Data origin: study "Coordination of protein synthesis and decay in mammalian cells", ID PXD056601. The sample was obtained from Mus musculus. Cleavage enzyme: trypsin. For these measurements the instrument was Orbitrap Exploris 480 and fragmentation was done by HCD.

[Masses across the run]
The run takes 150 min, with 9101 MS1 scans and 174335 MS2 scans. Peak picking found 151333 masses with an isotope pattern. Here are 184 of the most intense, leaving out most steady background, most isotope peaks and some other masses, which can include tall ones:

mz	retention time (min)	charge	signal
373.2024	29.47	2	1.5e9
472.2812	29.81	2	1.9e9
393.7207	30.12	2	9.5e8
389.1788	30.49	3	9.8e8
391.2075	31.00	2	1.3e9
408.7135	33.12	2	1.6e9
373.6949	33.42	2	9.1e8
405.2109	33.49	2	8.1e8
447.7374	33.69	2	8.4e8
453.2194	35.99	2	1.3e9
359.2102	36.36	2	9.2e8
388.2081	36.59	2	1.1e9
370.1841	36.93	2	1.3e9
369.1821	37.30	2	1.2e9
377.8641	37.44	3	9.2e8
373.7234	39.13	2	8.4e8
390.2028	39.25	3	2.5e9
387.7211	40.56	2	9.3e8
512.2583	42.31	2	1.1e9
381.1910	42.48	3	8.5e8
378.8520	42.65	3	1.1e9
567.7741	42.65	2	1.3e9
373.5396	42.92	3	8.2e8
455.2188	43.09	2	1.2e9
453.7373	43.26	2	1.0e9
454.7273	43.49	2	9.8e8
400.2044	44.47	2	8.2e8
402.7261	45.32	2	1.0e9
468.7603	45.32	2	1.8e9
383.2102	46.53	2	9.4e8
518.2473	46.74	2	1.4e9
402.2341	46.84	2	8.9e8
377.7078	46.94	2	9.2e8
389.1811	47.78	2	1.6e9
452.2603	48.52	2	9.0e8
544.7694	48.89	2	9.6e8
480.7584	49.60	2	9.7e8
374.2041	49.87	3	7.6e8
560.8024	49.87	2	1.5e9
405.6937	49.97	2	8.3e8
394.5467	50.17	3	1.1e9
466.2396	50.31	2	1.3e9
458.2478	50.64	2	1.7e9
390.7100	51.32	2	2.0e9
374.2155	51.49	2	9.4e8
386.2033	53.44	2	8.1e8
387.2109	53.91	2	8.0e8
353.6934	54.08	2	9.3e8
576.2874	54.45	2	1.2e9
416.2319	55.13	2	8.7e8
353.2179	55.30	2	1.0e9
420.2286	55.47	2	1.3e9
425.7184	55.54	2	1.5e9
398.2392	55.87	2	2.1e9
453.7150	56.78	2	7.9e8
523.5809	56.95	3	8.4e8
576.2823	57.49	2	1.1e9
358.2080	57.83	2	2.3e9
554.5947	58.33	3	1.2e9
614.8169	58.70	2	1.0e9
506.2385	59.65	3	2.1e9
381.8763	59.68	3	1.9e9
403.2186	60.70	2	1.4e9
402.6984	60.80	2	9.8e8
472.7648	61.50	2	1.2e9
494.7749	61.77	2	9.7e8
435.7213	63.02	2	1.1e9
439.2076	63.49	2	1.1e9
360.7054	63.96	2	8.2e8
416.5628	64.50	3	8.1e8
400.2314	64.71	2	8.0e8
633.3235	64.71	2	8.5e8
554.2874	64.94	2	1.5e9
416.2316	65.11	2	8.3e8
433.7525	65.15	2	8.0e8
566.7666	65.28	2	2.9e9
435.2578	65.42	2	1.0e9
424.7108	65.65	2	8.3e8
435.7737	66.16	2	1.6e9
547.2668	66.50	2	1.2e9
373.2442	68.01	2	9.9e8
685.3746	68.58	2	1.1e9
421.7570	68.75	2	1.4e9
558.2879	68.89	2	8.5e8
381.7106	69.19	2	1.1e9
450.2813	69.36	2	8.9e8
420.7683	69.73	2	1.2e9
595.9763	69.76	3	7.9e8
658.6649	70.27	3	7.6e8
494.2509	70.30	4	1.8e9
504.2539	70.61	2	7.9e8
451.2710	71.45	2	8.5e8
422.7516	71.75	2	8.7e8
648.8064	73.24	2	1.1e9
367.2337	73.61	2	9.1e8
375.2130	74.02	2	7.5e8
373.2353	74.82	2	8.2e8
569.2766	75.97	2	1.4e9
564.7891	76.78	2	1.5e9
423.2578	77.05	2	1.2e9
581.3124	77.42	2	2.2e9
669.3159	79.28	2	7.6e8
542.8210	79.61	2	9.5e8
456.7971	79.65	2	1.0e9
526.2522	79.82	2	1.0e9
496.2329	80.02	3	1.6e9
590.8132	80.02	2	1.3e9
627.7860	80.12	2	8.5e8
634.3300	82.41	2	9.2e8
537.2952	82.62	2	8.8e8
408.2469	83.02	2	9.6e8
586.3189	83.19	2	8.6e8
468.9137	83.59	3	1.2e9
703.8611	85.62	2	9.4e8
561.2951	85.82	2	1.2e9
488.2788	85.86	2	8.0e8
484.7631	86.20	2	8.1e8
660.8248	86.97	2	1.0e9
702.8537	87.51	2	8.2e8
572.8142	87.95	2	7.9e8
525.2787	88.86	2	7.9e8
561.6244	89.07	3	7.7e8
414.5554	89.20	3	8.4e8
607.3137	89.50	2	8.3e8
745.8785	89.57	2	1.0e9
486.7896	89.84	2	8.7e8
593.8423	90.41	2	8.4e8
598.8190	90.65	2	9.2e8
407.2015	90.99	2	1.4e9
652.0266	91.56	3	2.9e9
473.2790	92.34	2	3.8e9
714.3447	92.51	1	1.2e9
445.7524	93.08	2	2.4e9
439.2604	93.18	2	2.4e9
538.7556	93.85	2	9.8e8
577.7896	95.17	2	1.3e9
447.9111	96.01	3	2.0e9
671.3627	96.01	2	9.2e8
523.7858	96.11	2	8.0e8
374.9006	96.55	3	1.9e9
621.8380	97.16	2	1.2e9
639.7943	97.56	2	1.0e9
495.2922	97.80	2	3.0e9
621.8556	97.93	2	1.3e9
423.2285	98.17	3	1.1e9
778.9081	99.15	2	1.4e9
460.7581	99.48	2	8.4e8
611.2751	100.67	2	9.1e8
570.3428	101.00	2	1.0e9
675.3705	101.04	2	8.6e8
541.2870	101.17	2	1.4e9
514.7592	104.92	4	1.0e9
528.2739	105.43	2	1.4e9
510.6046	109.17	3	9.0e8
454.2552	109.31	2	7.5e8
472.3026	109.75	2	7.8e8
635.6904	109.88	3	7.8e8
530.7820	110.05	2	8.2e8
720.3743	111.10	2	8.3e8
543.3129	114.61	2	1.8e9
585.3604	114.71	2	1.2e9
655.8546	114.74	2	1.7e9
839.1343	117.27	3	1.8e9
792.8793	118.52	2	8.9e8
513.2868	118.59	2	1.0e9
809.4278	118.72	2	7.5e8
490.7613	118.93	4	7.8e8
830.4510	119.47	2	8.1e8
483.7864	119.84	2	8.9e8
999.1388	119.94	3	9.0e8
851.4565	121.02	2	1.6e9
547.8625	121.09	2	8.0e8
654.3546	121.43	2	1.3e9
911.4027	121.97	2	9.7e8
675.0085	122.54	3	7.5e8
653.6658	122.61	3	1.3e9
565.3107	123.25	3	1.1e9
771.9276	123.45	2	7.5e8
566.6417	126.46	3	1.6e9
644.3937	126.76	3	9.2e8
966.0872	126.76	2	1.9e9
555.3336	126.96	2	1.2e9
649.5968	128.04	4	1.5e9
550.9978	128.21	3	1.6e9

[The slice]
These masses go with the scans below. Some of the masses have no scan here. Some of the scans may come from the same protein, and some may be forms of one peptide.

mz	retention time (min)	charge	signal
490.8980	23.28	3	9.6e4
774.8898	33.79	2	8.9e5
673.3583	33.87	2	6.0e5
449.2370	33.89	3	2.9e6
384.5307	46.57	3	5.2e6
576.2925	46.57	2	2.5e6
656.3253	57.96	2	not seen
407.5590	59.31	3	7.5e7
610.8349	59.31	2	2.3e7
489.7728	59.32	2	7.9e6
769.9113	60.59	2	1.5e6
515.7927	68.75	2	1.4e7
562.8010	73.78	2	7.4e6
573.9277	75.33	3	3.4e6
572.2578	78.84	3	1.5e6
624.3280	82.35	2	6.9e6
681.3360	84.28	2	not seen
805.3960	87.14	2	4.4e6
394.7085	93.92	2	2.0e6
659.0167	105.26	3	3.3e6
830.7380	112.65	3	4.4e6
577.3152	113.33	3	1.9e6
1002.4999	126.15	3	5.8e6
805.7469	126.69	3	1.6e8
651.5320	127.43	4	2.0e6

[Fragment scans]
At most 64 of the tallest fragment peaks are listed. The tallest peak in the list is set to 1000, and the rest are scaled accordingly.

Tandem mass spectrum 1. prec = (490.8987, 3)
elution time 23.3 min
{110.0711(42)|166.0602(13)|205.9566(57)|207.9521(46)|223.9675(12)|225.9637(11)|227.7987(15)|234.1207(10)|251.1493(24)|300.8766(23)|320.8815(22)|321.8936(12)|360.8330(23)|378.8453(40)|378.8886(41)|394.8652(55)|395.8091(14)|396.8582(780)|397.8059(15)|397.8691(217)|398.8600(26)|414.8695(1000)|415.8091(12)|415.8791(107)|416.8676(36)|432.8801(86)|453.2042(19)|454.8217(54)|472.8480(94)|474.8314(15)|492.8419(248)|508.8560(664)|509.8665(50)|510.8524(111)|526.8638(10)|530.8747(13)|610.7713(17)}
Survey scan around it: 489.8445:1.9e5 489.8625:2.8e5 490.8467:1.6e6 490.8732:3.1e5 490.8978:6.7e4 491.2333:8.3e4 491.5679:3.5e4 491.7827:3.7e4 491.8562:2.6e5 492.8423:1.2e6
Assigned peaks: imm(H) (110.0711), b2 (251.1493), y12^3 (453.2042), y11^2 (610.7713)
Proposed peptides:
1) LHSSEASHNHHSK | tentative
Protein: Cyclin-T2 (Ccnt2, Q7TQK0), if the peptide is right

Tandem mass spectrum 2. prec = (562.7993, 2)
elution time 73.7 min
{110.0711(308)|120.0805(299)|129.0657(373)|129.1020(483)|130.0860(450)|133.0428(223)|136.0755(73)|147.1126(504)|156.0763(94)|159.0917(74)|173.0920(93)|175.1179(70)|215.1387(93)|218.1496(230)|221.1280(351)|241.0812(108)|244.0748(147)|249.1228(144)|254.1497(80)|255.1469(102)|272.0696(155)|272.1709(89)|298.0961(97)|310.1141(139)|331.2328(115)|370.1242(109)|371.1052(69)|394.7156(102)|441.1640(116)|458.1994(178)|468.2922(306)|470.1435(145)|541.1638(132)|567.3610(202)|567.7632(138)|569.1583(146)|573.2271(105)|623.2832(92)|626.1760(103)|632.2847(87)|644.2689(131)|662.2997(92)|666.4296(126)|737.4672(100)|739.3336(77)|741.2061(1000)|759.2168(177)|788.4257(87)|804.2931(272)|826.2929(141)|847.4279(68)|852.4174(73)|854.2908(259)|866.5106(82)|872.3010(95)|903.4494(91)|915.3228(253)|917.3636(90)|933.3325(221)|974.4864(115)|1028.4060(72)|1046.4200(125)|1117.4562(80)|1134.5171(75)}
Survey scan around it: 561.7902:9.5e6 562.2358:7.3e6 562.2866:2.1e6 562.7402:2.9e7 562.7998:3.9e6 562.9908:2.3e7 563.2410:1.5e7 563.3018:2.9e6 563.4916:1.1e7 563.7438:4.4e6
Assigned peaks: y1 (175.1179), b2-H2O (241.0812), y2-NH3 (255.1469), y2 (272.1709), b3-H2O (370.1242), b4-H2O (441.1640), y4 (468.2922), y5 (567.3610), y6 (666.4296), y7 (737.4672), y8 (866.5106)
Proposed peptides:
1) EEEAVVPVPR | good
Protein: Nuclear pore complex protein Nup214 (Nup214, Q80U93)
Looks chimeric with: EC[+57.0215]C[+57.0215]HGDLLEC[+57.0215]ADDRADLAK, 4+, precursor 562.74. Ions: y1 (147.1126), y2 (218.1496), y3 (331.2328), b6 (759.2168), y7 (788.4257), b7 (872.3010), y8 (903.4494), y9 (974.4864), y10 (1134.5171)

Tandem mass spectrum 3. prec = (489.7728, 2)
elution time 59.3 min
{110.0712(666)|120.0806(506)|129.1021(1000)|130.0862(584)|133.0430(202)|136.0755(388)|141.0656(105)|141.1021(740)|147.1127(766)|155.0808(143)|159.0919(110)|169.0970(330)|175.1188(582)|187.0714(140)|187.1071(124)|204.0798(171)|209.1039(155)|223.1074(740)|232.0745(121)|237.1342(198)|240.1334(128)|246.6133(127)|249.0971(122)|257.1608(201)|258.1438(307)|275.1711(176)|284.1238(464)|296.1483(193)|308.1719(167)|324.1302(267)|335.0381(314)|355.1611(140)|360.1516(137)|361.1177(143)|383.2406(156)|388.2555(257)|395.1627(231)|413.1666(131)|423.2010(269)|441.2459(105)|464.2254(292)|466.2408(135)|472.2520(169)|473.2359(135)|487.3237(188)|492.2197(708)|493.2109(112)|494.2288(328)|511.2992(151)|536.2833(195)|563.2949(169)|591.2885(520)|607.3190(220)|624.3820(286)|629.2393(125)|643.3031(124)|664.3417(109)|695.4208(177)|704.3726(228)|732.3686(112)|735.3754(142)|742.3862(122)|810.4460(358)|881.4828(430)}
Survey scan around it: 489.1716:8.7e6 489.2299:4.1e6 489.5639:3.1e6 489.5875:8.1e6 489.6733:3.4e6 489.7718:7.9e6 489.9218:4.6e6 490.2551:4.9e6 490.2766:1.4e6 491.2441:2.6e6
Assigned peaks: imm(H) (110.0712), y1-H2O (129.1021), y1-NH3 (130.0862), a2 (141.1021), y1 (147.1127), b2 (169.0970), int. AD (187.0714), int. AH (209.1039), int. HV (237.1342), b5^2 (246.6133), y2-H2O (257.1608), y2-NH3 (258.1438), y2 (275.1711), b3 (284.1238), b6^2 (296.1483), int. AHV (308.1719), int. DAH (324.1302), b4 (355.1611), y3 (388.2555), int. DAHV (423.2010), y8^2 (441.2459), a5 (464.2254), y4 (487.3237), b5 (492.2197), a6 (563.2949), b6 (591.2885), y5 (624.3820), y6 (695.4208), b7 (704.3726), y7 (810.4460), y8 (881.4828)
Proposed peptides:
1) PADAHVLQK | firm
Protein: N-alpha-acetyltransferase 50 (Naa50, Q6PGB6)

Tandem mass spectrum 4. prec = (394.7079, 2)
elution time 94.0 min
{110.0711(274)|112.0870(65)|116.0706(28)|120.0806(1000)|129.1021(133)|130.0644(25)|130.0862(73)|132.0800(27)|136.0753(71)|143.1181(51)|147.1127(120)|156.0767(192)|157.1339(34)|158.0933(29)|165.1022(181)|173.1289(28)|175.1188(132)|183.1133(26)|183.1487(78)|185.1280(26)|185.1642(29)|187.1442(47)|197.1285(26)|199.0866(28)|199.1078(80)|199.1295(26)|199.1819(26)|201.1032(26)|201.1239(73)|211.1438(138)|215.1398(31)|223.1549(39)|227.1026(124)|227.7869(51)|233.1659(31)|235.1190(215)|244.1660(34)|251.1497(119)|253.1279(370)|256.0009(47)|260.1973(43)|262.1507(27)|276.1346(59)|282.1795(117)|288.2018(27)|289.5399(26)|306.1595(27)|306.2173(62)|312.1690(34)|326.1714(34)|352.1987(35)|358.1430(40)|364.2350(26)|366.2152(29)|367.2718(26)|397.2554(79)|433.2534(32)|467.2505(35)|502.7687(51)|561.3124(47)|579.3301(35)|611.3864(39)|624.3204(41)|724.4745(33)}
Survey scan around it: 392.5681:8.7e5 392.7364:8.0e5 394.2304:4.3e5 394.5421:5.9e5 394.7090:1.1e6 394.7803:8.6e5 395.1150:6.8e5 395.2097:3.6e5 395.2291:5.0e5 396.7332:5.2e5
Assigned peaks: none made
Proposed peptides: unknown

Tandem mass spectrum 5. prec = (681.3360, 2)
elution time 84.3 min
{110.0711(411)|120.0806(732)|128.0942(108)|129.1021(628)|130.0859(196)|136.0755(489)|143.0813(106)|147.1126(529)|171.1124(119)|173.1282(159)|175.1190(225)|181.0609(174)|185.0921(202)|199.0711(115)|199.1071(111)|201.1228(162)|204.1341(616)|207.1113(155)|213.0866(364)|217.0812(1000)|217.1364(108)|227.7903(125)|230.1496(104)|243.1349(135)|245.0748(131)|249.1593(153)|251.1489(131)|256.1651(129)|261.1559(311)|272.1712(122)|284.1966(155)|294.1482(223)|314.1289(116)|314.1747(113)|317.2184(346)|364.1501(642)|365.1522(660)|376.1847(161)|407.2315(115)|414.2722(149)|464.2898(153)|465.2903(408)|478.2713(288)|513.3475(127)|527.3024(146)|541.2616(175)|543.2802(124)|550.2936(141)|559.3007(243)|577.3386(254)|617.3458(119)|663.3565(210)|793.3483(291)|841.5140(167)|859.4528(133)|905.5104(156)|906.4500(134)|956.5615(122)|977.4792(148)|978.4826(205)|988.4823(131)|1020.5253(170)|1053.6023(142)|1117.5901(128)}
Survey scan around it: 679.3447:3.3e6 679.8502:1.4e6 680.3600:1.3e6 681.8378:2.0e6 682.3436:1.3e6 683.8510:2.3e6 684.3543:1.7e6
Assigned peaks: y1-H2O (129.1021), y1-NH3 (130.0859), y1 (147.1126), a2 (217.0812), y2-CH4SO (230.1496), b2 (245.0748), int. LVA (284.1966), y2 (294.1482), a3 (314.1289), y3 (407.2315), y4-CH4SO (414.2722), y4 (478.2713), y10-CH4SO^2 (527.3024), int. PDTNL (541.2616), y10-H2O^2 (550.2936), y10^2 (559.3007), y5 (577.3386), y8-CH4SO (841.5140), y8 (905.5104), y9 (1020.5253), y10 (1117.5901)
Proposed peptides:
1) DEPDTNLVALM[+15.9949]K | firm
Protein: Activator of 90 kDa heat shock protein ATPase homolog 1 (Ahsa1, Q8BK64)

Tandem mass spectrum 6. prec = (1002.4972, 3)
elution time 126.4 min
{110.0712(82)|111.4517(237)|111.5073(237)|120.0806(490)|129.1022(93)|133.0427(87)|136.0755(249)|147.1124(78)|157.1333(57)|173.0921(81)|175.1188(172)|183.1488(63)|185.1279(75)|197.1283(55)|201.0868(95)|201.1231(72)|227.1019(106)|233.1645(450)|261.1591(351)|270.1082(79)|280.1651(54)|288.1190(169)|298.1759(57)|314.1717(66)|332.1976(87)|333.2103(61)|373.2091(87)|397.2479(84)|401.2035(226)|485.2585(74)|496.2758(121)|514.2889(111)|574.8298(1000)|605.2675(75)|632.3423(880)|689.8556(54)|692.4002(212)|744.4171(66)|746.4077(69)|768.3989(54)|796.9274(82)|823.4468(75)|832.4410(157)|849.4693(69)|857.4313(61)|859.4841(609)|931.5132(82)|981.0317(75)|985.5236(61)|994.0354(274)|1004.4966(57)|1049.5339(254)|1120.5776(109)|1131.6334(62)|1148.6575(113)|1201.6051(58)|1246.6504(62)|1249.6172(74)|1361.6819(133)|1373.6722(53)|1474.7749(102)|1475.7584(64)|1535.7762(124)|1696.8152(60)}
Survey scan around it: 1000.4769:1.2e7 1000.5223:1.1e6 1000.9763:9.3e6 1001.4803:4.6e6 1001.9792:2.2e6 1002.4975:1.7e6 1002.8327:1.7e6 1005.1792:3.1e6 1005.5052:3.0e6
Assigned peaks: imm(H) (110.0712), imm(F) (120.0806), y1-H2O (129.1022), imm(Y) (136.0755), y1 (147.1124), a2 (233.1645), b2 (261.1591), y5^2 (298.1759), int. LEA (314.1717), b3 (332.1976), y3 (333.2103), y4 (496.2758), y6 (692.4002), y7 (823.4468), y9 (1049.5339), y10 (1120.5776), y11 (1249.6172)
Proposed peptides:
1) FLATGDFGGNLHIWNLEAPEMPVYSVK | good
Protein: Dynein axonemal assembly factor 10 (Dnaaf10, Q8BGF3)

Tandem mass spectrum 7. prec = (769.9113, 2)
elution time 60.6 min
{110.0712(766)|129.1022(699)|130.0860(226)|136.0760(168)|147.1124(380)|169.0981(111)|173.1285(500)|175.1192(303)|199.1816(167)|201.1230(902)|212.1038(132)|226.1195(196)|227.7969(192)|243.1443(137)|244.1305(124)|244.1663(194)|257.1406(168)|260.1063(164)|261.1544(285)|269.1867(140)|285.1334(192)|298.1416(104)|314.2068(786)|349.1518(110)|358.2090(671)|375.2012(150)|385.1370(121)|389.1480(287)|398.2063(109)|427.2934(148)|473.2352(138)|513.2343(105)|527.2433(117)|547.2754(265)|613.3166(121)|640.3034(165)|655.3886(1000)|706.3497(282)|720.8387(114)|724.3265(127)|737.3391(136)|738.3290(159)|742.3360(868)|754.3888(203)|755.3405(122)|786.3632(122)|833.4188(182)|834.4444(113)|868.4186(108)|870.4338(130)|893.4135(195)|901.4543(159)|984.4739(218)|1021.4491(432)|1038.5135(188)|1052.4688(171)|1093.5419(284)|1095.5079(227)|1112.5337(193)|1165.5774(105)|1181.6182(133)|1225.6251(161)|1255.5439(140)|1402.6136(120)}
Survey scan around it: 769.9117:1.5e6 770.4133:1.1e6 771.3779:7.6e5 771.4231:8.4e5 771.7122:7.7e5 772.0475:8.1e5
Assigned peaks: y1-H2O (129.1022), y1-NH3 (130.0860), y1 (147.1124), a2 (173.1285), b2 (201.1230), y2-H2O (243.1443), y2-NH3 (244.1305), y2 (261.1544), b3 (314.2068), y3 (358.2090), int. PGDD (385.1370), int. KPGD (398.2063), b4 (427.2934), y4 (473.2352), y11^2 (613.3166), y7-H2O (724.3265), y7 (742.3360), y8 (870.4338), y9 (984.4739), y10-NH3 (1095.5079), y10 (1112.5337), b11 (1181.6182), y11 (1225.6251)
Proposed peptides:
1) SLLIQNKPGDDPNK | firm
Protein: Nuclear pore complex protein Nup214 (Nup214, Q80U93)

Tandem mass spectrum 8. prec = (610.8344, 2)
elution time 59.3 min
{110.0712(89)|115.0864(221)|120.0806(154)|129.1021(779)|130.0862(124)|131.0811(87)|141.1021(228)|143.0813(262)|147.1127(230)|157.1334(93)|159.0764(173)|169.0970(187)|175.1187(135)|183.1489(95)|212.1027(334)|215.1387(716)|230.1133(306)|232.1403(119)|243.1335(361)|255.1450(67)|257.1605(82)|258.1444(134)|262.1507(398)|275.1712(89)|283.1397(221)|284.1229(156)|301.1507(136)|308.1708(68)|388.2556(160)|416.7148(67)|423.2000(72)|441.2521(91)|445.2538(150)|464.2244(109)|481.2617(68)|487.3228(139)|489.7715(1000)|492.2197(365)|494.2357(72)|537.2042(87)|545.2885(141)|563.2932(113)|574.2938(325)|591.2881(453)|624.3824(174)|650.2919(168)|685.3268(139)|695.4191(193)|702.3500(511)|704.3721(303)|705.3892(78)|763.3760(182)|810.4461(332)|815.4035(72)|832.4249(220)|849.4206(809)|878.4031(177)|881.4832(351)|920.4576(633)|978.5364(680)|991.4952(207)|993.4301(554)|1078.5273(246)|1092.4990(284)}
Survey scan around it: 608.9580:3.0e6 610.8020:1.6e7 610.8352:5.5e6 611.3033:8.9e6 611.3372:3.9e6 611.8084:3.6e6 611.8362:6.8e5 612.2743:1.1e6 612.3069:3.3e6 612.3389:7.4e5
Compared with scan 3, this peptide measures about 242.12 Da heavier. The peaks in common include that scan's y1, y2, y3, y4, y5, y6, y7 and y8.
Assigned peaks: imm(H) (110.0712), y1-H2O (129.1021), y1-NH3 (130.0862), y1 (147.1127), a2 (215.1387), b2 (243.1335), y2-H2O (257.1605), y2-NH3 (258.1444), y2 (275.1712), int. PAD (284.1229), int. AHV (308.1708), y3 (388.2556), int. DAHV (423.2000), y9-NH3^2 (481.2617), y4 (487.3228), y9^2 (489.7715), int. PADAH (492.2197), y10-H2O^2 (545.2885), int. PADAHV (591.2881), y5 (624.3824), y6 (695.4191), y7 (810.4461), b8-H2O (815.4035), y8 (881.4832), y9 (978.5364)
Proposed peptides:
1) IEPADAHVLQK | firm
Protein: N-alpha-acetyltransferase 50 (Naa50, Q6PGB6)
Looks chimeric with: AASAAFQENVGR, 2+, precursor 610.81. Ions: b2 (143.0813), y1 (175.1187), b3 (230.1133), y2 (232.1403), b4 (301.1507), y4 (445.2538), y5 (574.2938), y6 (702.3500), y7 (849.4206), y8 (920.4576), y9 (991.4952), y10 (1078.5273)

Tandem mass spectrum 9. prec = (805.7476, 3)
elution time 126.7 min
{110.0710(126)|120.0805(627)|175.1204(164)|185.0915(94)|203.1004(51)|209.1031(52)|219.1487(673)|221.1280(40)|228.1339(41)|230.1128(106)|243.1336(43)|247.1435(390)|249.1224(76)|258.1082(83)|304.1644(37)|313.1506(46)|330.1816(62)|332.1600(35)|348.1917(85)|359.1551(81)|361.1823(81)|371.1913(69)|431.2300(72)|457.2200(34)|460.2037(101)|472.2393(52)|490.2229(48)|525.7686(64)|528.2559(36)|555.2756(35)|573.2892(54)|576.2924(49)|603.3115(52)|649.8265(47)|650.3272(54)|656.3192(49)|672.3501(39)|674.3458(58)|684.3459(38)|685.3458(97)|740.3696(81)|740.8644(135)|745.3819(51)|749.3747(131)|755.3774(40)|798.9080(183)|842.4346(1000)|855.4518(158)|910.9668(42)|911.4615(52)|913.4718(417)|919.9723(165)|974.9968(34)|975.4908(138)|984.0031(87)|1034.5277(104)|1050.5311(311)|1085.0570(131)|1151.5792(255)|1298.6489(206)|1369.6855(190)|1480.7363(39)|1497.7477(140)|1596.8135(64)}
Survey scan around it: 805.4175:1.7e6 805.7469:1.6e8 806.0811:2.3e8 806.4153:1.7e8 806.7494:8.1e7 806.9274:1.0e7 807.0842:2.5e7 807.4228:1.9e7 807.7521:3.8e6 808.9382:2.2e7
Assigned peaks: imm(H) (110.0710), imm(F) (120.0805), y1 (175.1204), int. TT-H2O (185.0915), int. TT (203.1004), int. HA (209.1031), a2 (219.1487), int. FT-CO (221.1280), int. VQ (228.1339), int. TQ (230.1128), int. EL (243.1336), b2 (247.1435), int. FT (249.1224), int. QE (258.1082), b3-H2O (330.1816), b3 (348.1917), int. TQE (359.1551), y3 (361.1823), int. QEL (371.1913), b4-H2O (431.2300), int. AFTH (457.2200), int. TTQE (460.2037), int. TQEL (472.2393), y4 (490.2229), y10^2 (525.7686), y11^2 (576.2924), y5 (603.3115), y12^2 (649.8265), y12^2+i (650.3272), y6 (674.3458), y13^2 (685.3458), y14-H2O^2 (740.3696), y14-NH3^2 (740.8644), y7 (745.3819), y14^2 (749.3747), y15^2 (798.9080), y8 (842.4346), y16^2 (855.4518), y17-H2O^2 (910.9668), y17-NH3^2 (911.4615), y9 (913.4718), y17^2 (919.9723), y18-H2O^2 (974.9968), y18-NH3^2 (975.4908), y18^2 (984.0031), y19^2 (1034.5277), y10 (1050.5311), y20^2 (1085.0570), y11 (1151.5792), y12 (1298.6489), y13 (1369.6855), y14 (1497.7477), y15 (1596.8135)
Proposed peptides:
1) VFTTQELVQAFTHAPAALEADR | firm
Protein: Activator of 90 kDa heat shock protein ATPase homolog 1 (Ahsa1, Q8BK64)

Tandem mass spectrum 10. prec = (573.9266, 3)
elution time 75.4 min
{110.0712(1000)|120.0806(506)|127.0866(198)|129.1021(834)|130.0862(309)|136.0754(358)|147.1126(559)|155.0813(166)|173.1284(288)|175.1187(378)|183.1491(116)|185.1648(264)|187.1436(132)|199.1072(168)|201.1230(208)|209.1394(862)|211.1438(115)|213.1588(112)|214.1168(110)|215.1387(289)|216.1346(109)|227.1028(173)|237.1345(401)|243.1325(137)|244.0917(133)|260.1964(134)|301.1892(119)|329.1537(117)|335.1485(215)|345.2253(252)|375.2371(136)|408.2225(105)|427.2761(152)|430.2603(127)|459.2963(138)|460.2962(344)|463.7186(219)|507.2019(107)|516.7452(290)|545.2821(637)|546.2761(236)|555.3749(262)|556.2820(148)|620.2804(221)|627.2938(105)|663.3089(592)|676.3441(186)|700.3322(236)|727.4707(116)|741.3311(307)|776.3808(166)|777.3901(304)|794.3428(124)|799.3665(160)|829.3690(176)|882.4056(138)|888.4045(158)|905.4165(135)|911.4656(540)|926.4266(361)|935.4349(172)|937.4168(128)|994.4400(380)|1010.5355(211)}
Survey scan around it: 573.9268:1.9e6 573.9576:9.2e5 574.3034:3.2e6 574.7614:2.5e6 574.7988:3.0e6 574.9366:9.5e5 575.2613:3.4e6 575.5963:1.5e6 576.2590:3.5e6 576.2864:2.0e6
Assigned peaks: b3-H2O^2 (120.0806), y1-H2O (129.1021), y1-NH3 (130.0862), imm(Y) (136.0754), y1 (147.1126), y3 (408.2225), y7^2 (463.7186), b6 (663.3089), y5 (700.3322), b7 (794.3428), y6 (829.3690), y7 (926.4266)
Proposed peptides:
1) KAGYQDMPEYENFK | good
Protein: Protein transport protein Sec23B (Sec23b, Q9D662)
Looks chimeric with: GPGC[+57.0215]TWDSLR, 2+, precursor 574.76. Ions: b2 (155.0813), y1 (175.1187), y3 (375.2371), y5 (676.3441), y6 (777.3901), y7 (937.4168), y8 (994.4400)

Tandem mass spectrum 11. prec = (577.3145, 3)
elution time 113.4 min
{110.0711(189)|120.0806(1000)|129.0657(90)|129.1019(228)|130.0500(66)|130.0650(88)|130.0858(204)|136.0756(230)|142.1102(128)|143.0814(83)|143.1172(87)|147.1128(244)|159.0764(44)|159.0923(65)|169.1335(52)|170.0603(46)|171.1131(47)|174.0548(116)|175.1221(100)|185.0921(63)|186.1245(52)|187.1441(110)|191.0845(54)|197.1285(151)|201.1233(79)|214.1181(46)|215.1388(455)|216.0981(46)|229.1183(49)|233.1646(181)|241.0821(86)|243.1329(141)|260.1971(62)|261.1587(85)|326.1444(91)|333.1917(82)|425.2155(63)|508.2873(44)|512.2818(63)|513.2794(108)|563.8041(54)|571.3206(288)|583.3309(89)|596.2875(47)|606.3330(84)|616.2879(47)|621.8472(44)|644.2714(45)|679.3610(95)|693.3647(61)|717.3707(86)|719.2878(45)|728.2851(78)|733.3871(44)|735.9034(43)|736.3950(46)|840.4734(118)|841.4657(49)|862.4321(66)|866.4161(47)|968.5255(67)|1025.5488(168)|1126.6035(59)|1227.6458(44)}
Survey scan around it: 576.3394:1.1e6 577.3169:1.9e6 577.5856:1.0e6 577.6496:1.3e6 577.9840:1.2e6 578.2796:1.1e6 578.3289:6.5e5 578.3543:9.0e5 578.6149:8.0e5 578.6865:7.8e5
Assigned peaks: imm(H) (110.0711), imm(F) (120.0806), int. GA (129.0657), y1-H2O (129.1019), y1-NH3 (130.0858), y1 (147.1128), int. TG (159.0764), imm(W) (159.0923), int. SL (201.1233), a2 (215.1388), int. TGG (216.0981), int. IF-CO (233.1646), b2 (243.1329), int. IF (261.1587), y2 (333.1917), y10^2 (513.2794), y11^2 (563.8041), y4 (583.3309), y7 (840.4734), y9 (968.5255), y10 (1025.5488), y11 (1126.6035), y12 (1227.6458)
Proposed peptides:
1) EIFLTTGGAGSLHLWK | firm
Protein: Dynein axonemal assembly factor 10 (Dnaaf10, Q8BGF3)

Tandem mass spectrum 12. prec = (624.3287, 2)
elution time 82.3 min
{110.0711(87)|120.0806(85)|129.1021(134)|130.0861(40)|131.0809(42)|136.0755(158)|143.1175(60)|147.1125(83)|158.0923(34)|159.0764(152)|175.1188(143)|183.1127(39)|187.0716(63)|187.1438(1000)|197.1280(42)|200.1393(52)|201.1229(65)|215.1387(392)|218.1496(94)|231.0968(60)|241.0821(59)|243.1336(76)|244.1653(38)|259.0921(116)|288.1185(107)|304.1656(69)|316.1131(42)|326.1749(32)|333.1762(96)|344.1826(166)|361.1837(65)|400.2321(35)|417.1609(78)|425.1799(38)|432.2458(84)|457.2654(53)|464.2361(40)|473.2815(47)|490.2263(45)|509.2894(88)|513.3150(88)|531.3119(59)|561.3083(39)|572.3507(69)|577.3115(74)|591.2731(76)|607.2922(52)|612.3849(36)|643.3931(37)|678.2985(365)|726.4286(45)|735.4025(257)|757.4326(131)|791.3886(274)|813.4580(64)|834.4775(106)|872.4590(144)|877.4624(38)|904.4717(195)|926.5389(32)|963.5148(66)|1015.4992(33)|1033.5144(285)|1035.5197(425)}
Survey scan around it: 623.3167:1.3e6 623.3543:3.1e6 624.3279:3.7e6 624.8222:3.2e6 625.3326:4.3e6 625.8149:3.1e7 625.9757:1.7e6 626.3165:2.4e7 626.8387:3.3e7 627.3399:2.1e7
Assigned peaks: y1-NH3 (158.0923), int. EG-CO (159.0764), y1 (175.1188), int. IS-H2O (183.1127), int. EG (187.0716), a2 (187.1438), b2-H2O (197.1280), int. IS (201.1229), b2 (215.1387), int. TE (231.0968), int. LE (243.1336), int. TEG (288.1185), int. EGE (316.1131), b3-H2O (326.1749), b3 (344.1826), y3 (361.1837), int. TEGE (417.1609), b4 (457.2654), y4 (490.2263), y5 (591.2731), y6 (678.2985), y7 (791.3886), y8 (904.4717), y9-H2O (1015.4992), y9 (1033.5144)
Proposed peptides:
1) TLELISTEGER | firm
Protein: Nuclear pore complex protein Nup214 (Nup214, Q80U93)

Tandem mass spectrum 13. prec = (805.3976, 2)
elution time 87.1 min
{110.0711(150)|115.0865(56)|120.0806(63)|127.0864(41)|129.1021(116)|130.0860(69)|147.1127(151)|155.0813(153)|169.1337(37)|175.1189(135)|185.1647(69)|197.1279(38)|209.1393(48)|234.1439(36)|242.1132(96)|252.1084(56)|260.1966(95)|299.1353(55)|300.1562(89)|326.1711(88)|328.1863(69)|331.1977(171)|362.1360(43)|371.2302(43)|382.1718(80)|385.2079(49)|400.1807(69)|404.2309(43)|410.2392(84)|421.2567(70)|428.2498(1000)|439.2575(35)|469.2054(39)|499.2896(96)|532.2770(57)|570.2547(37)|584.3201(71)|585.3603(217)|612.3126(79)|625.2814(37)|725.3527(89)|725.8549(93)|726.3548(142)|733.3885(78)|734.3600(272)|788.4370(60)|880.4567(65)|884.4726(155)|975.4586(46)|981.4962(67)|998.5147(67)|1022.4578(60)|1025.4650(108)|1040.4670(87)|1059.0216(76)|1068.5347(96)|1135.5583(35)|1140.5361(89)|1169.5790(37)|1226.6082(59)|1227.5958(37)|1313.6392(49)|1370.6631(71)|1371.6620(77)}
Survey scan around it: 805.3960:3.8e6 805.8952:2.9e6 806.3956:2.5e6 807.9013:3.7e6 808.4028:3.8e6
Assigned peaks: a2 (115.0865), imm(F) (120.0806), int. PG-CO (127.0864), y1-H2O (129.1021), y1-NH3 (130.0860), y1 (147.1127), int. PG (155.0813), y2 (234.1439), int. PGS (242.1132), int. PGSG (299.1353), y3 (331.1977), int. PGSGT (400.1807), y4-H2O (410.2392), y4 (428.2498), y5 (499.2896), y15-H2O^2 (725.3527), y15-H2O^2+i (725.8549), y15-H2O^2+2i (726.3548), y7 (733.3885), y15^2 (734.3600), y8 (880.4567), y9 (981.4962), y10 (1068.5347), y11 (1169.5790), y12 (1226.6082), y13 (1313.6392), y14 (1370.6631), y14+i (1371.6620)
Proposed peptides:
1) AAPGSGTSTFSFAPPSK | firm
Protein: Nuclear pore complex protein Nup214 (Nup214, Q80U93)

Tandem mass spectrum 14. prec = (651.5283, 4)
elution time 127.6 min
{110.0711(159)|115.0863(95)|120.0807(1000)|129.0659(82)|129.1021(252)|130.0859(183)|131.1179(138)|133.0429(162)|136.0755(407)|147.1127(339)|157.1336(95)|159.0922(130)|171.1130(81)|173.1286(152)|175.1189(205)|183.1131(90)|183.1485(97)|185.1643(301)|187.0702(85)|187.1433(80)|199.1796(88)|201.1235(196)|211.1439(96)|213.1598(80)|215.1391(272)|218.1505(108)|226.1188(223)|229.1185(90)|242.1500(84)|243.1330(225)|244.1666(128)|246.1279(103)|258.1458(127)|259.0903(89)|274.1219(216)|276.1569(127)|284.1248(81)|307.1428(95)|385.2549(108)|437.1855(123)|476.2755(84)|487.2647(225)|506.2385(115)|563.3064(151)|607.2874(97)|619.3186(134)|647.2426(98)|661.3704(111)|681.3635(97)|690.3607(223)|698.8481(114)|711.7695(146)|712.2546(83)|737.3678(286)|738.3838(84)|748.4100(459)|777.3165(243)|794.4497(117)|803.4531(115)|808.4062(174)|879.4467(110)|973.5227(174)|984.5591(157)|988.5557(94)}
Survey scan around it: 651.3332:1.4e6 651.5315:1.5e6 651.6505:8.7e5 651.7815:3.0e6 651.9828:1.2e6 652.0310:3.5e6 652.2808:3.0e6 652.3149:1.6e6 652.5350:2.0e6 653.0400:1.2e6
Assigned peaks: none made
Proposed peptides: no confident match

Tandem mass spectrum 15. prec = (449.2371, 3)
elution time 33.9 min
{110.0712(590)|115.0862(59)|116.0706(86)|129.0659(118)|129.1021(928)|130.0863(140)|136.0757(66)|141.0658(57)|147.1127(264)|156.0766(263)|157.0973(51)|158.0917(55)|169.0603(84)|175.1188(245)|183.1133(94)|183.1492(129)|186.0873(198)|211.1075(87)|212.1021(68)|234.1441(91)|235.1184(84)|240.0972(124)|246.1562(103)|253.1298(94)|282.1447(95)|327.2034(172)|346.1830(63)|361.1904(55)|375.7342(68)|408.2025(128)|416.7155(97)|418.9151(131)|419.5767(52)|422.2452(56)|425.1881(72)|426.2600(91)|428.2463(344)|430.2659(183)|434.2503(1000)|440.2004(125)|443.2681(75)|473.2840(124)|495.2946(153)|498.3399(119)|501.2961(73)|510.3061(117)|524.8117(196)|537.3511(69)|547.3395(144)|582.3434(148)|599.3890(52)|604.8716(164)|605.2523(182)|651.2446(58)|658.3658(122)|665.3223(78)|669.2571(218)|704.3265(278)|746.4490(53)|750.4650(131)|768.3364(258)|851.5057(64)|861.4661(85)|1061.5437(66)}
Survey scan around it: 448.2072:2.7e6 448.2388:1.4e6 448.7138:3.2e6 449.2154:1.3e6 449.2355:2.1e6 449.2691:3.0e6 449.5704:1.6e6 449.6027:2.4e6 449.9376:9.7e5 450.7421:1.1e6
Assigned peaks: a2 (129.1021), y1-NH3 (130.0863), y1 (147.1127), b2 (157.0973), y2 (234.1441), y4 (430.2659), y8 (861.4661), y10 (1061.5437)
Proposed peptides:
1) VGQAEDSTKPVSK | firm
Protein: Nuclear pore complex protein Nup214 (Nup214, Q80U93)

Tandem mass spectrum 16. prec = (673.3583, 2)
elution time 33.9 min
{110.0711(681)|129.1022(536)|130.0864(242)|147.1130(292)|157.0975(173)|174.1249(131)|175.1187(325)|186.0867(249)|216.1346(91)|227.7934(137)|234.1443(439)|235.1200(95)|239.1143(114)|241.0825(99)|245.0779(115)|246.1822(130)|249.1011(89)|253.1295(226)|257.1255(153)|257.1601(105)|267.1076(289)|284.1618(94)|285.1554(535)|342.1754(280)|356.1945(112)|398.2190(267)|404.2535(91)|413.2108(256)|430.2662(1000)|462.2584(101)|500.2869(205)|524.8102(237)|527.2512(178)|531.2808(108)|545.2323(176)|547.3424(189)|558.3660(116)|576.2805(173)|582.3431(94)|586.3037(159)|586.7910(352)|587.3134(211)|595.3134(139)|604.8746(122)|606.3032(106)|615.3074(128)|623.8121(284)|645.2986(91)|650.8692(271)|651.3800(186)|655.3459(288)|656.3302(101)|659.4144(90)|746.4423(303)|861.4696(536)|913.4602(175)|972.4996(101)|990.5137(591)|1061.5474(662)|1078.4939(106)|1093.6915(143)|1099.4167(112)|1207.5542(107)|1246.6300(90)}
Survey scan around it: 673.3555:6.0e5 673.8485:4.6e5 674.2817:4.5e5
The same neutral mass as scan 15, in a different charge state and at about the same time. Shared peaks include that scan's b2, y1, y2, y4, y8 and y10.
Assigned peaks: a2 (129.1022), y1-NH3 (130.0864), y1 (147.1130), b2 (157.0975), int. GQ (186.0867), y2-H2O (216.1346), y2 (234.1443), int. ED (245.0779), int. GQA (257.1255), a3 (257.1601), int. PVS (284.1618), b3 (285.1554), b4 (356.1945), y4 (430.2662), y10^2 (531.2808), y5 (558.3660), y11-H2O^2 (586.3037), y11-NH3^2 (586.7910), y11^2 (595.3134), y12-NH3^2 (615.3074), y12^2 (623.8121), y6 (659.4144), y7 (746.4423), y8 (861.4696), y9-H2O (972.4996), y9 (990.5137), y10 (1061.5474), y12 (1246.6300)
Proposed peptides:
1) VGQAEDSTKPVSK | good
Protein: Nuclear pore complex protein Nup214 (Nup214, Q80U93)

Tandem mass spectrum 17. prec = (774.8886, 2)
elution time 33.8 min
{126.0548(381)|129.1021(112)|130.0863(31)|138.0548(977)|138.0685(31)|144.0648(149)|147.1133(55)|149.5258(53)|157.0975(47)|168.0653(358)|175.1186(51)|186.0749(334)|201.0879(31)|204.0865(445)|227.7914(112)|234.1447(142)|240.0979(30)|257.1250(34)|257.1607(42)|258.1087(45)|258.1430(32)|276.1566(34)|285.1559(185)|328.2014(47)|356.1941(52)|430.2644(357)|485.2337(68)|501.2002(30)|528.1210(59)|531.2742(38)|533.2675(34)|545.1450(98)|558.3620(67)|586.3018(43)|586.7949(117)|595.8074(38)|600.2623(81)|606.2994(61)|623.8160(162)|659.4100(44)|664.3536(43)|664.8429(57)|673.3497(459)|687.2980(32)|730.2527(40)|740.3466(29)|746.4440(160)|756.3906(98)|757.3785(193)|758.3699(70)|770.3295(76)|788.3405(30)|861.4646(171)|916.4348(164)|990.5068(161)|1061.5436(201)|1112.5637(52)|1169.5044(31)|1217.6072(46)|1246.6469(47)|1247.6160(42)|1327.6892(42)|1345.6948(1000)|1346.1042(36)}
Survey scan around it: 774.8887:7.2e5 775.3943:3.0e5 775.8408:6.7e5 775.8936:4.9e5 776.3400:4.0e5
Assigned peaks: a2 (129.1021), y1-NH3 (130.0863), ox HexNAc fragment (138.0548), ox HexNAc fragment (144.0648), y1 (147.1133), b2 (157.0975), ox HexNAc-2H2O (168.0653), ox HexNAc-H2O (186.0749), int. AE (201.0879), ox HexNAc (204.0865), y2 (234.1447), int. GQA (257.1250), a3 (257.1607), b3 (285.1559), b4 (356.1941), y4 (430.2644), b5 (485.2337), y10^2 (531.2742), y5 (558.3620), y11-H2O^2 (586.3018), y11-NH3^2 (586.7949), b6 (600.2623), y12^2 (623.8160), y6 (659.4100), Y0^2 (673.3497), b7 (687.2980), y7 (746.4440), b8-H2O (770.3295), b8 (788.3405), y8 (861.4646), b9 (916.4348), y9 (990.5068), y10 (1061.5436), b11 (1112.5637), y12 (1246.6469), Y0 (1345.6948)
Proposed peptides:
1) VGQAEDSTKPVSK plus O-linked sugar of composition HexNAc1 (+203.079 Da), site not determined | good
Protein: Nuclear pore complex protein Nup214 (Nup214, Q80U93)

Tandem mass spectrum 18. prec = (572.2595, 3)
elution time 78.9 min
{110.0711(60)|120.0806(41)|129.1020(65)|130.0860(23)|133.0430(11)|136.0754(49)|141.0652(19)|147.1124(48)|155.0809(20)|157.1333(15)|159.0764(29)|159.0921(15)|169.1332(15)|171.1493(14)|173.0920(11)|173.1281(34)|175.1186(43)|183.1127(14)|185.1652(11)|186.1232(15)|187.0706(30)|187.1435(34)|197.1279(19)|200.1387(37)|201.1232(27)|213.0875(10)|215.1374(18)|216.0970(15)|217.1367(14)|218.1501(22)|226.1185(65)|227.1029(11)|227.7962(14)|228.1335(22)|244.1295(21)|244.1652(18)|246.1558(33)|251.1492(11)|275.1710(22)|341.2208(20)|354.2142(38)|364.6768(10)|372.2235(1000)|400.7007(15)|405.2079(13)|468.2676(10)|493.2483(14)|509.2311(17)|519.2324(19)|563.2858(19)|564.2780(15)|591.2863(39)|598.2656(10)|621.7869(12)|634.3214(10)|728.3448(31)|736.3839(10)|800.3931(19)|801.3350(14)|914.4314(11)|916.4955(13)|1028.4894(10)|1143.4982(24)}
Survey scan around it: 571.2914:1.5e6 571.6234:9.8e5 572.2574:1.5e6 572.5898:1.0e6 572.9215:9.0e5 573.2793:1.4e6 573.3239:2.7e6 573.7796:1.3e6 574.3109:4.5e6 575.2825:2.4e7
Assigned peaks: imm(H) (110.0711), a2 (159.0764), imm(W) (159.0921), y1 (175.1186), b2 (187.0706), y5^2 (364.6768), y3 (405.2079), y4 (591.2863), y9^2 (621.7869), y5 (728.3448), b8 (801.3350), y6 (914.4314), y8 (1143.4982)
Proposed peptides:
1) ADATNVNN[+0.9840]WHWTER | tentative
2) ADATNVN[+0.9840]NWHWTER | speculative
Positional isomers that this scan does not fully resolve.
Protein: Activator of 90 kDa heat shock protein ATPase homolog 1 (Ahsa1, Q8BK64)

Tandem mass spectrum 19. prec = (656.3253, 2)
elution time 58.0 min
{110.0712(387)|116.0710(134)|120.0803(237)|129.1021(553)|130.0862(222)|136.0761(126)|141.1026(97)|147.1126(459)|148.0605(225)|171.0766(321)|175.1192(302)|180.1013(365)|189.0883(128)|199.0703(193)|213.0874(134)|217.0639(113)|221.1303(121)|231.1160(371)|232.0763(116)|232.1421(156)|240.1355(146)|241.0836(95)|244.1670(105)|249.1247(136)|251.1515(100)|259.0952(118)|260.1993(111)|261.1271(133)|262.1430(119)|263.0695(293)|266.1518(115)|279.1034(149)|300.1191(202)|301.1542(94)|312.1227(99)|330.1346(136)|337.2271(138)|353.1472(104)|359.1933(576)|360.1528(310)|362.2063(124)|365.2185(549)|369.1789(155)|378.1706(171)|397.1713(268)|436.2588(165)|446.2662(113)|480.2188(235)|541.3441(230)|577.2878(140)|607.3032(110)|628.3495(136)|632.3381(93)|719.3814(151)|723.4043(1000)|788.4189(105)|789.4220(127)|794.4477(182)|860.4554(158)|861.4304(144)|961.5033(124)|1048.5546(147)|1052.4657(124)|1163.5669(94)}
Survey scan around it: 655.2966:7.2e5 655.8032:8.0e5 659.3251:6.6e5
Assigned peaks: y1-H2O (129.1021), y1-NH3 (130.0862), y1 (147.1126), b2-H2O (171.0766), b2 (189.0883), int. AAP (240.1355), y2 (262.1430), int. APP (266.1518), b3-H2O (300.1191), y3 (359.1933), y7^2 (362.2063), int. PPAV (365.2185), int. EAAP (369.1789), y7 (723.4043), y8 (794.4477)
Proposed peptides:
1) STEEAAPPAVPDK | firm
Protein: Nuclear pore complex protein Nup214 (Nup214, Q80U93)

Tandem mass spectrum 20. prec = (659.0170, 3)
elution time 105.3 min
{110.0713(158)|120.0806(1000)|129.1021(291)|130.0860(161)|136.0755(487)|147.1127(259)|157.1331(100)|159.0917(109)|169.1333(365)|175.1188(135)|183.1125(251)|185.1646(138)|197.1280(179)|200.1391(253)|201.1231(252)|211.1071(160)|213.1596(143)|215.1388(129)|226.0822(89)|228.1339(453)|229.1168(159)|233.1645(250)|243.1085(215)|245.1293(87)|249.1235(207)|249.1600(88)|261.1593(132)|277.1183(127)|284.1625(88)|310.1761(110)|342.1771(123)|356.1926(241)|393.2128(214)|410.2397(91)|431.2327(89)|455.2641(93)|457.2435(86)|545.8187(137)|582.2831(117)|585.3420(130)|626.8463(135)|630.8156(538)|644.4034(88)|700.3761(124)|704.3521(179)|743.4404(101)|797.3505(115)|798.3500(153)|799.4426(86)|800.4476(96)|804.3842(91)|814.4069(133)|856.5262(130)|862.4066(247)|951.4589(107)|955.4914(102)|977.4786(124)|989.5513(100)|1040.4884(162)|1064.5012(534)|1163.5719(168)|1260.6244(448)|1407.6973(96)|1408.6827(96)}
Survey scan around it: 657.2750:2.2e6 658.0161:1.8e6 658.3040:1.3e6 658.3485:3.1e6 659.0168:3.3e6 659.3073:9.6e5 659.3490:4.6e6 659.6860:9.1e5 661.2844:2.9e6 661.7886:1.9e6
Assigned peaks: imm(F) (120.0806), y1-H2O (129.1021), y1-NH3 (130.0860), imm(Y) (136.0755), y1 (147.1127), int. PV-CO (169.1333), int. VI-CO (185.1646), int. PV (197.1280), a2 (200.1391), b2-NH3 (211.1071), int. VI (213.1596), b2 (228.1339), int. IF-CO (233.1645), int. NQ (243.1085), int. FP (245.1293), int. IF (261.1593), int. PVS (284.1625), y2 (310.1761), y5-NH3^2 (342.1771), b3 (356.1926), b4 (455.2641), y3 (457.2435), y9^2 (582.2831), y4 (585.3420), y10^2 (630.8156), y5 (700.3761), y11^2 (704.3521), y6 (814.4069), y7 (977.4786), y8 (1064.5012), y9 (1163.5719), y10 (1260.6244), y11 (1407.6973)
Proposed peptides:
1) LNQVIFPVSYNDKFYK | firm
Protein: N-alpha-acetyltransferase 50 (Naa50, Q6PGB6)

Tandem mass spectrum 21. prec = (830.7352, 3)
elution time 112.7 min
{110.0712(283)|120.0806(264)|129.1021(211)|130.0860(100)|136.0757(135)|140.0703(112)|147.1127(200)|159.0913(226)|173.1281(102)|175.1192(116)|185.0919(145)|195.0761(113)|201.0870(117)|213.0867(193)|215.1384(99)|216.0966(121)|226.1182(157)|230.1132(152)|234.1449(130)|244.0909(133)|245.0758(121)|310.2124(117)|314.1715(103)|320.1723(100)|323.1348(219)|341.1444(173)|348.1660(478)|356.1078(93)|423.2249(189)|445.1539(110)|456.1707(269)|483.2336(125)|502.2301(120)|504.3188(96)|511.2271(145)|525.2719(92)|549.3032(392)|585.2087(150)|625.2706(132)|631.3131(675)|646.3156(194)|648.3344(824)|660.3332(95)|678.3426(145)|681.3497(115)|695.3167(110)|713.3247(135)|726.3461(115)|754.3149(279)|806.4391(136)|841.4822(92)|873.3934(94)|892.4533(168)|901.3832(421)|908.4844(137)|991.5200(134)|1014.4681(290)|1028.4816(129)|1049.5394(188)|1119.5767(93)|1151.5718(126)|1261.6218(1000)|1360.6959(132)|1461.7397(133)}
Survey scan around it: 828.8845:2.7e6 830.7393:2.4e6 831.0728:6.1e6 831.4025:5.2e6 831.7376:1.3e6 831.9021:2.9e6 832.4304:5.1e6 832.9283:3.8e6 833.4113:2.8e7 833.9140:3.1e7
Assigned peaks: imm(F) (120.0806), y1-H2O (129.1021), y1-NH3 (130.0860), y1 (147.1127), imm(W) (159.0913), b2-H2O (213.0867), y2 (234.1449), int. AEL (314.1715), b3-H2O (341.1444), int. DEAE (445.1539), b4-H2O (456.1707), y9^2 (525.2719), y5 (549.3032), b5-H2O (585.2087), y11^2 (631.3131), y6-H2O (660.3332), y6 (678.3426), int. PDGWKE (713.3247), y7 (806.4391), y9 (1049.5394), y11 (1261.6218), y12 (1360.6959), y13 (1461.7397)
Proposed peptides:
1) ETQDEAELLTVPDGWKEPAFSK | good
Protein: KRR1 small subunit processome component homolog (Krr1, Q8BGA5)

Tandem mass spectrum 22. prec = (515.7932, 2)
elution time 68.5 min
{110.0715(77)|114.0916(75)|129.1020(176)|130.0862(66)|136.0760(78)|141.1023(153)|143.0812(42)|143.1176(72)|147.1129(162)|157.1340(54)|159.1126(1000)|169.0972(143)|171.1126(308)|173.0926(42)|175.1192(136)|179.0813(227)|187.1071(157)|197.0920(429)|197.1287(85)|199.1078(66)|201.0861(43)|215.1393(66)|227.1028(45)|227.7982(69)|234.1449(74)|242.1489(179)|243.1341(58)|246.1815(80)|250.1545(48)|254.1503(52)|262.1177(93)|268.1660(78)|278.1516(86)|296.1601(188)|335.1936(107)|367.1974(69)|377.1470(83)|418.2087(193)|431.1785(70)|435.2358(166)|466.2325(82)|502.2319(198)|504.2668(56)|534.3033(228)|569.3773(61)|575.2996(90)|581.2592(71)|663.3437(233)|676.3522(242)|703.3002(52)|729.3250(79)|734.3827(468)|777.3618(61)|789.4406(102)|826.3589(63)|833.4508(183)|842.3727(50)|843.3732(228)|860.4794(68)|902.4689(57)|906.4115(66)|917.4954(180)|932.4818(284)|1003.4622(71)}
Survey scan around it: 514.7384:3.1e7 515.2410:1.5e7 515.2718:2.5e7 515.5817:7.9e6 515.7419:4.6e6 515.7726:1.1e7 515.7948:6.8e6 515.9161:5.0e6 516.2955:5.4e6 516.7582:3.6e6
Assigned peaks: y1-H2O (129.1020), y1-NH3 (130.0862), a2 (143.1176), y1 (147.1129), b2 (171.1126), b3 (242.1489), y2 (246.1815), y4 (504.2668), y5 (575.2996), y6 (676.3522), y7 (789.4406), y8 (860.4794), y9 (917.4954)
Proposed peptides:
1) LGALTAEEVK | firm
Protein: KRR1 small subunit processome component homolog (Krr1, Q8BGA5)
Looks chimeric with: SVNFDMTSK, 2+, precursor 514.74. Ions: b2 (187.1071), y2 (234.1449), y3 (335.1936), y4 (466.2325), y5 (581.2592), y7 (842.3727)

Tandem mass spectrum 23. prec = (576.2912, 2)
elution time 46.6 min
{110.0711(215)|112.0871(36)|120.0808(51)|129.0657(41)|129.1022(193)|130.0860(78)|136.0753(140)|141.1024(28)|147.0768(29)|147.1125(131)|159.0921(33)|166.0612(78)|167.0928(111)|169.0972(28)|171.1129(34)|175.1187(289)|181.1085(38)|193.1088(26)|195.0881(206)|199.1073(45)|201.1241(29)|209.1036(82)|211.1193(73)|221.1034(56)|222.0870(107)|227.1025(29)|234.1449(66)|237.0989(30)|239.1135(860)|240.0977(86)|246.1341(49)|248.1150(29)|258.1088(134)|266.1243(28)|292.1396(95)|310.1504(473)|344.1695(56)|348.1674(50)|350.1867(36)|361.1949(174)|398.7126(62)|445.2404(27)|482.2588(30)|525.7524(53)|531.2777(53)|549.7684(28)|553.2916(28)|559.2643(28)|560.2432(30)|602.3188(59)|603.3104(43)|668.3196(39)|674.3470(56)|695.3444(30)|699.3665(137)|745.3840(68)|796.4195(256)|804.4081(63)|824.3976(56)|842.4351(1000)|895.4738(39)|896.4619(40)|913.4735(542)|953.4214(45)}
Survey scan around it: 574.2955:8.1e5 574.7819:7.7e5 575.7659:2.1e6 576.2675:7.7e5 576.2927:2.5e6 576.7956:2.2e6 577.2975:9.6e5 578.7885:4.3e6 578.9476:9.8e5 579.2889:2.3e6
Relative to scan 9, the neutral mass is about 1263.65 Da lighter. Recurring here: scan 9's y1, y5, y6, y7, y8 and y9.
Assigned peaks: imm(H) (110.0711), imm(R-NH3) (112.0871), int. AP-CO (141.1024), int. AP (169.0972), y1 (175.1187), int. HA-CO (181.1085), int. HA (209.1036), a2 (211.1193), b2-H2O (221.1034), b2 (239.1135), b3-H2O (292.1396), b3 (310.1504), int. PAALE (482.2588), y5 (603.3104), y6 (674.3470), y7 (745.3840), y8 (842.4351), y9 (913.4735)
Proposed peptides:
1) THAPAALEADR | firm
Protein: Activator of 90 kDa heat shock protein ATPase homolog 1 (Ahsa1, Q8BK64)

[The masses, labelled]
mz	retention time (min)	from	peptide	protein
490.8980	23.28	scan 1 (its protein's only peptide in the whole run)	LHSSEASHNHHSK (uncertain)	Ccnt2, if the peptide is right (rests on one peptide)
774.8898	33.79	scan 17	VGQAEDSTKPVSK + O-linked sugar of composition HexNAc1 (+203.079 Da) (site open)	Nup214
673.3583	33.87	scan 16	VGQAEDSTKPVSK	Nup214
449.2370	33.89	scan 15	VGQAEDSTKPVSK	Nup214
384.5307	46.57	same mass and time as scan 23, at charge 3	THAPAALEADR	Ahsa1
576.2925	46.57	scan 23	THAPAALEADR	Ahsa1
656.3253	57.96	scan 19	STEEAAPPAVPDK	Nup214
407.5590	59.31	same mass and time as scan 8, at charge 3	IEPADAHVLQK	Naa50
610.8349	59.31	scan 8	IEPADAHVLQK	Naa50
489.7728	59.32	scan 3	PADAHVLQK	Naa50
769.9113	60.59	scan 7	SLLIQNKPGDDPNK	Nup214
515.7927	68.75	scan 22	LGALTAEEVK	Krr1
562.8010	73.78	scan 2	EEEAVVPVPR	Nup214
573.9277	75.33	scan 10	KAGYQDMPEYENFK	Sec23b
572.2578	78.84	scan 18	ADATNVNN[+0.9840]WHWTER (site uncertain)	Ahsa1
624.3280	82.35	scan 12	TLELISTEGER	Nup214
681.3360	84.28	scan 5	DEPDTNLVALM[+15.9949]K	Ahsa1
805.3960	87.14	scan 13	AAPGSGTSTFSFAPPSK	Nup214
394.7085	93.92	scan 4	no label	-
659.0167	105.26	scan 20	LNQVIFPVSYNDKFYK	Naa50
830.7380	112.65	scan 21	ETQDEAELLTVPDGWKEPAFSK	Krr1
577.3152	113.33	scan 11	EIFLTTGGAGSLHLWK	Dnaaf10
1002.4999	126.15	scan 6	FLATGDFGGNLHIWNLEAPEMPVYSVK	Dnaaf10
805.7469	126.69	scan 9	VFTTQELVQAFTHAPAALEADR	Ahsa1
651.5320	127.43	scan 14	no label	-

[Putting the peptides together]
- Scans 2, 7, 12, 13, 15, 16, 17 and 19: 6 peptides of Nuclear pore complex protein Nup214 (Nup214, Q80U93). These scans cover residues 66-79, 416-426, 509-525, 1011-1020, 1351-1363 and 1505-1517 of its 2085 residues.
- Scans 3, 8 and 20: 3 peptides of N-alpha-acetyltransferase 50 (Naa50, Q6PGB6). These scans cover residues 22-37 and 142-152 of its 169 residues.
- Scans 5, 9, 18 and 23: 4 peptides of Activator of 90 kDa heat shock protein ATPase homolog 1 (Ahsa1, Q8BK64). These scans cover residues 17-30, 126-137 and 225-246 of its 338 residues.
- Scans 6 and 11: 2 peptides of Dynein axonemal assembly factor 10 (Dnaaf10, Q8BGF3). These scans cover residues 82-108 and 273-288 of its 357 residues.
- Scans 21 and 22: 2 peptides of KRR1 small subunit processome component homolog (Krr1, Q8BGA5). These scans cover residues 25-46 and 357-366 of its 380 residues.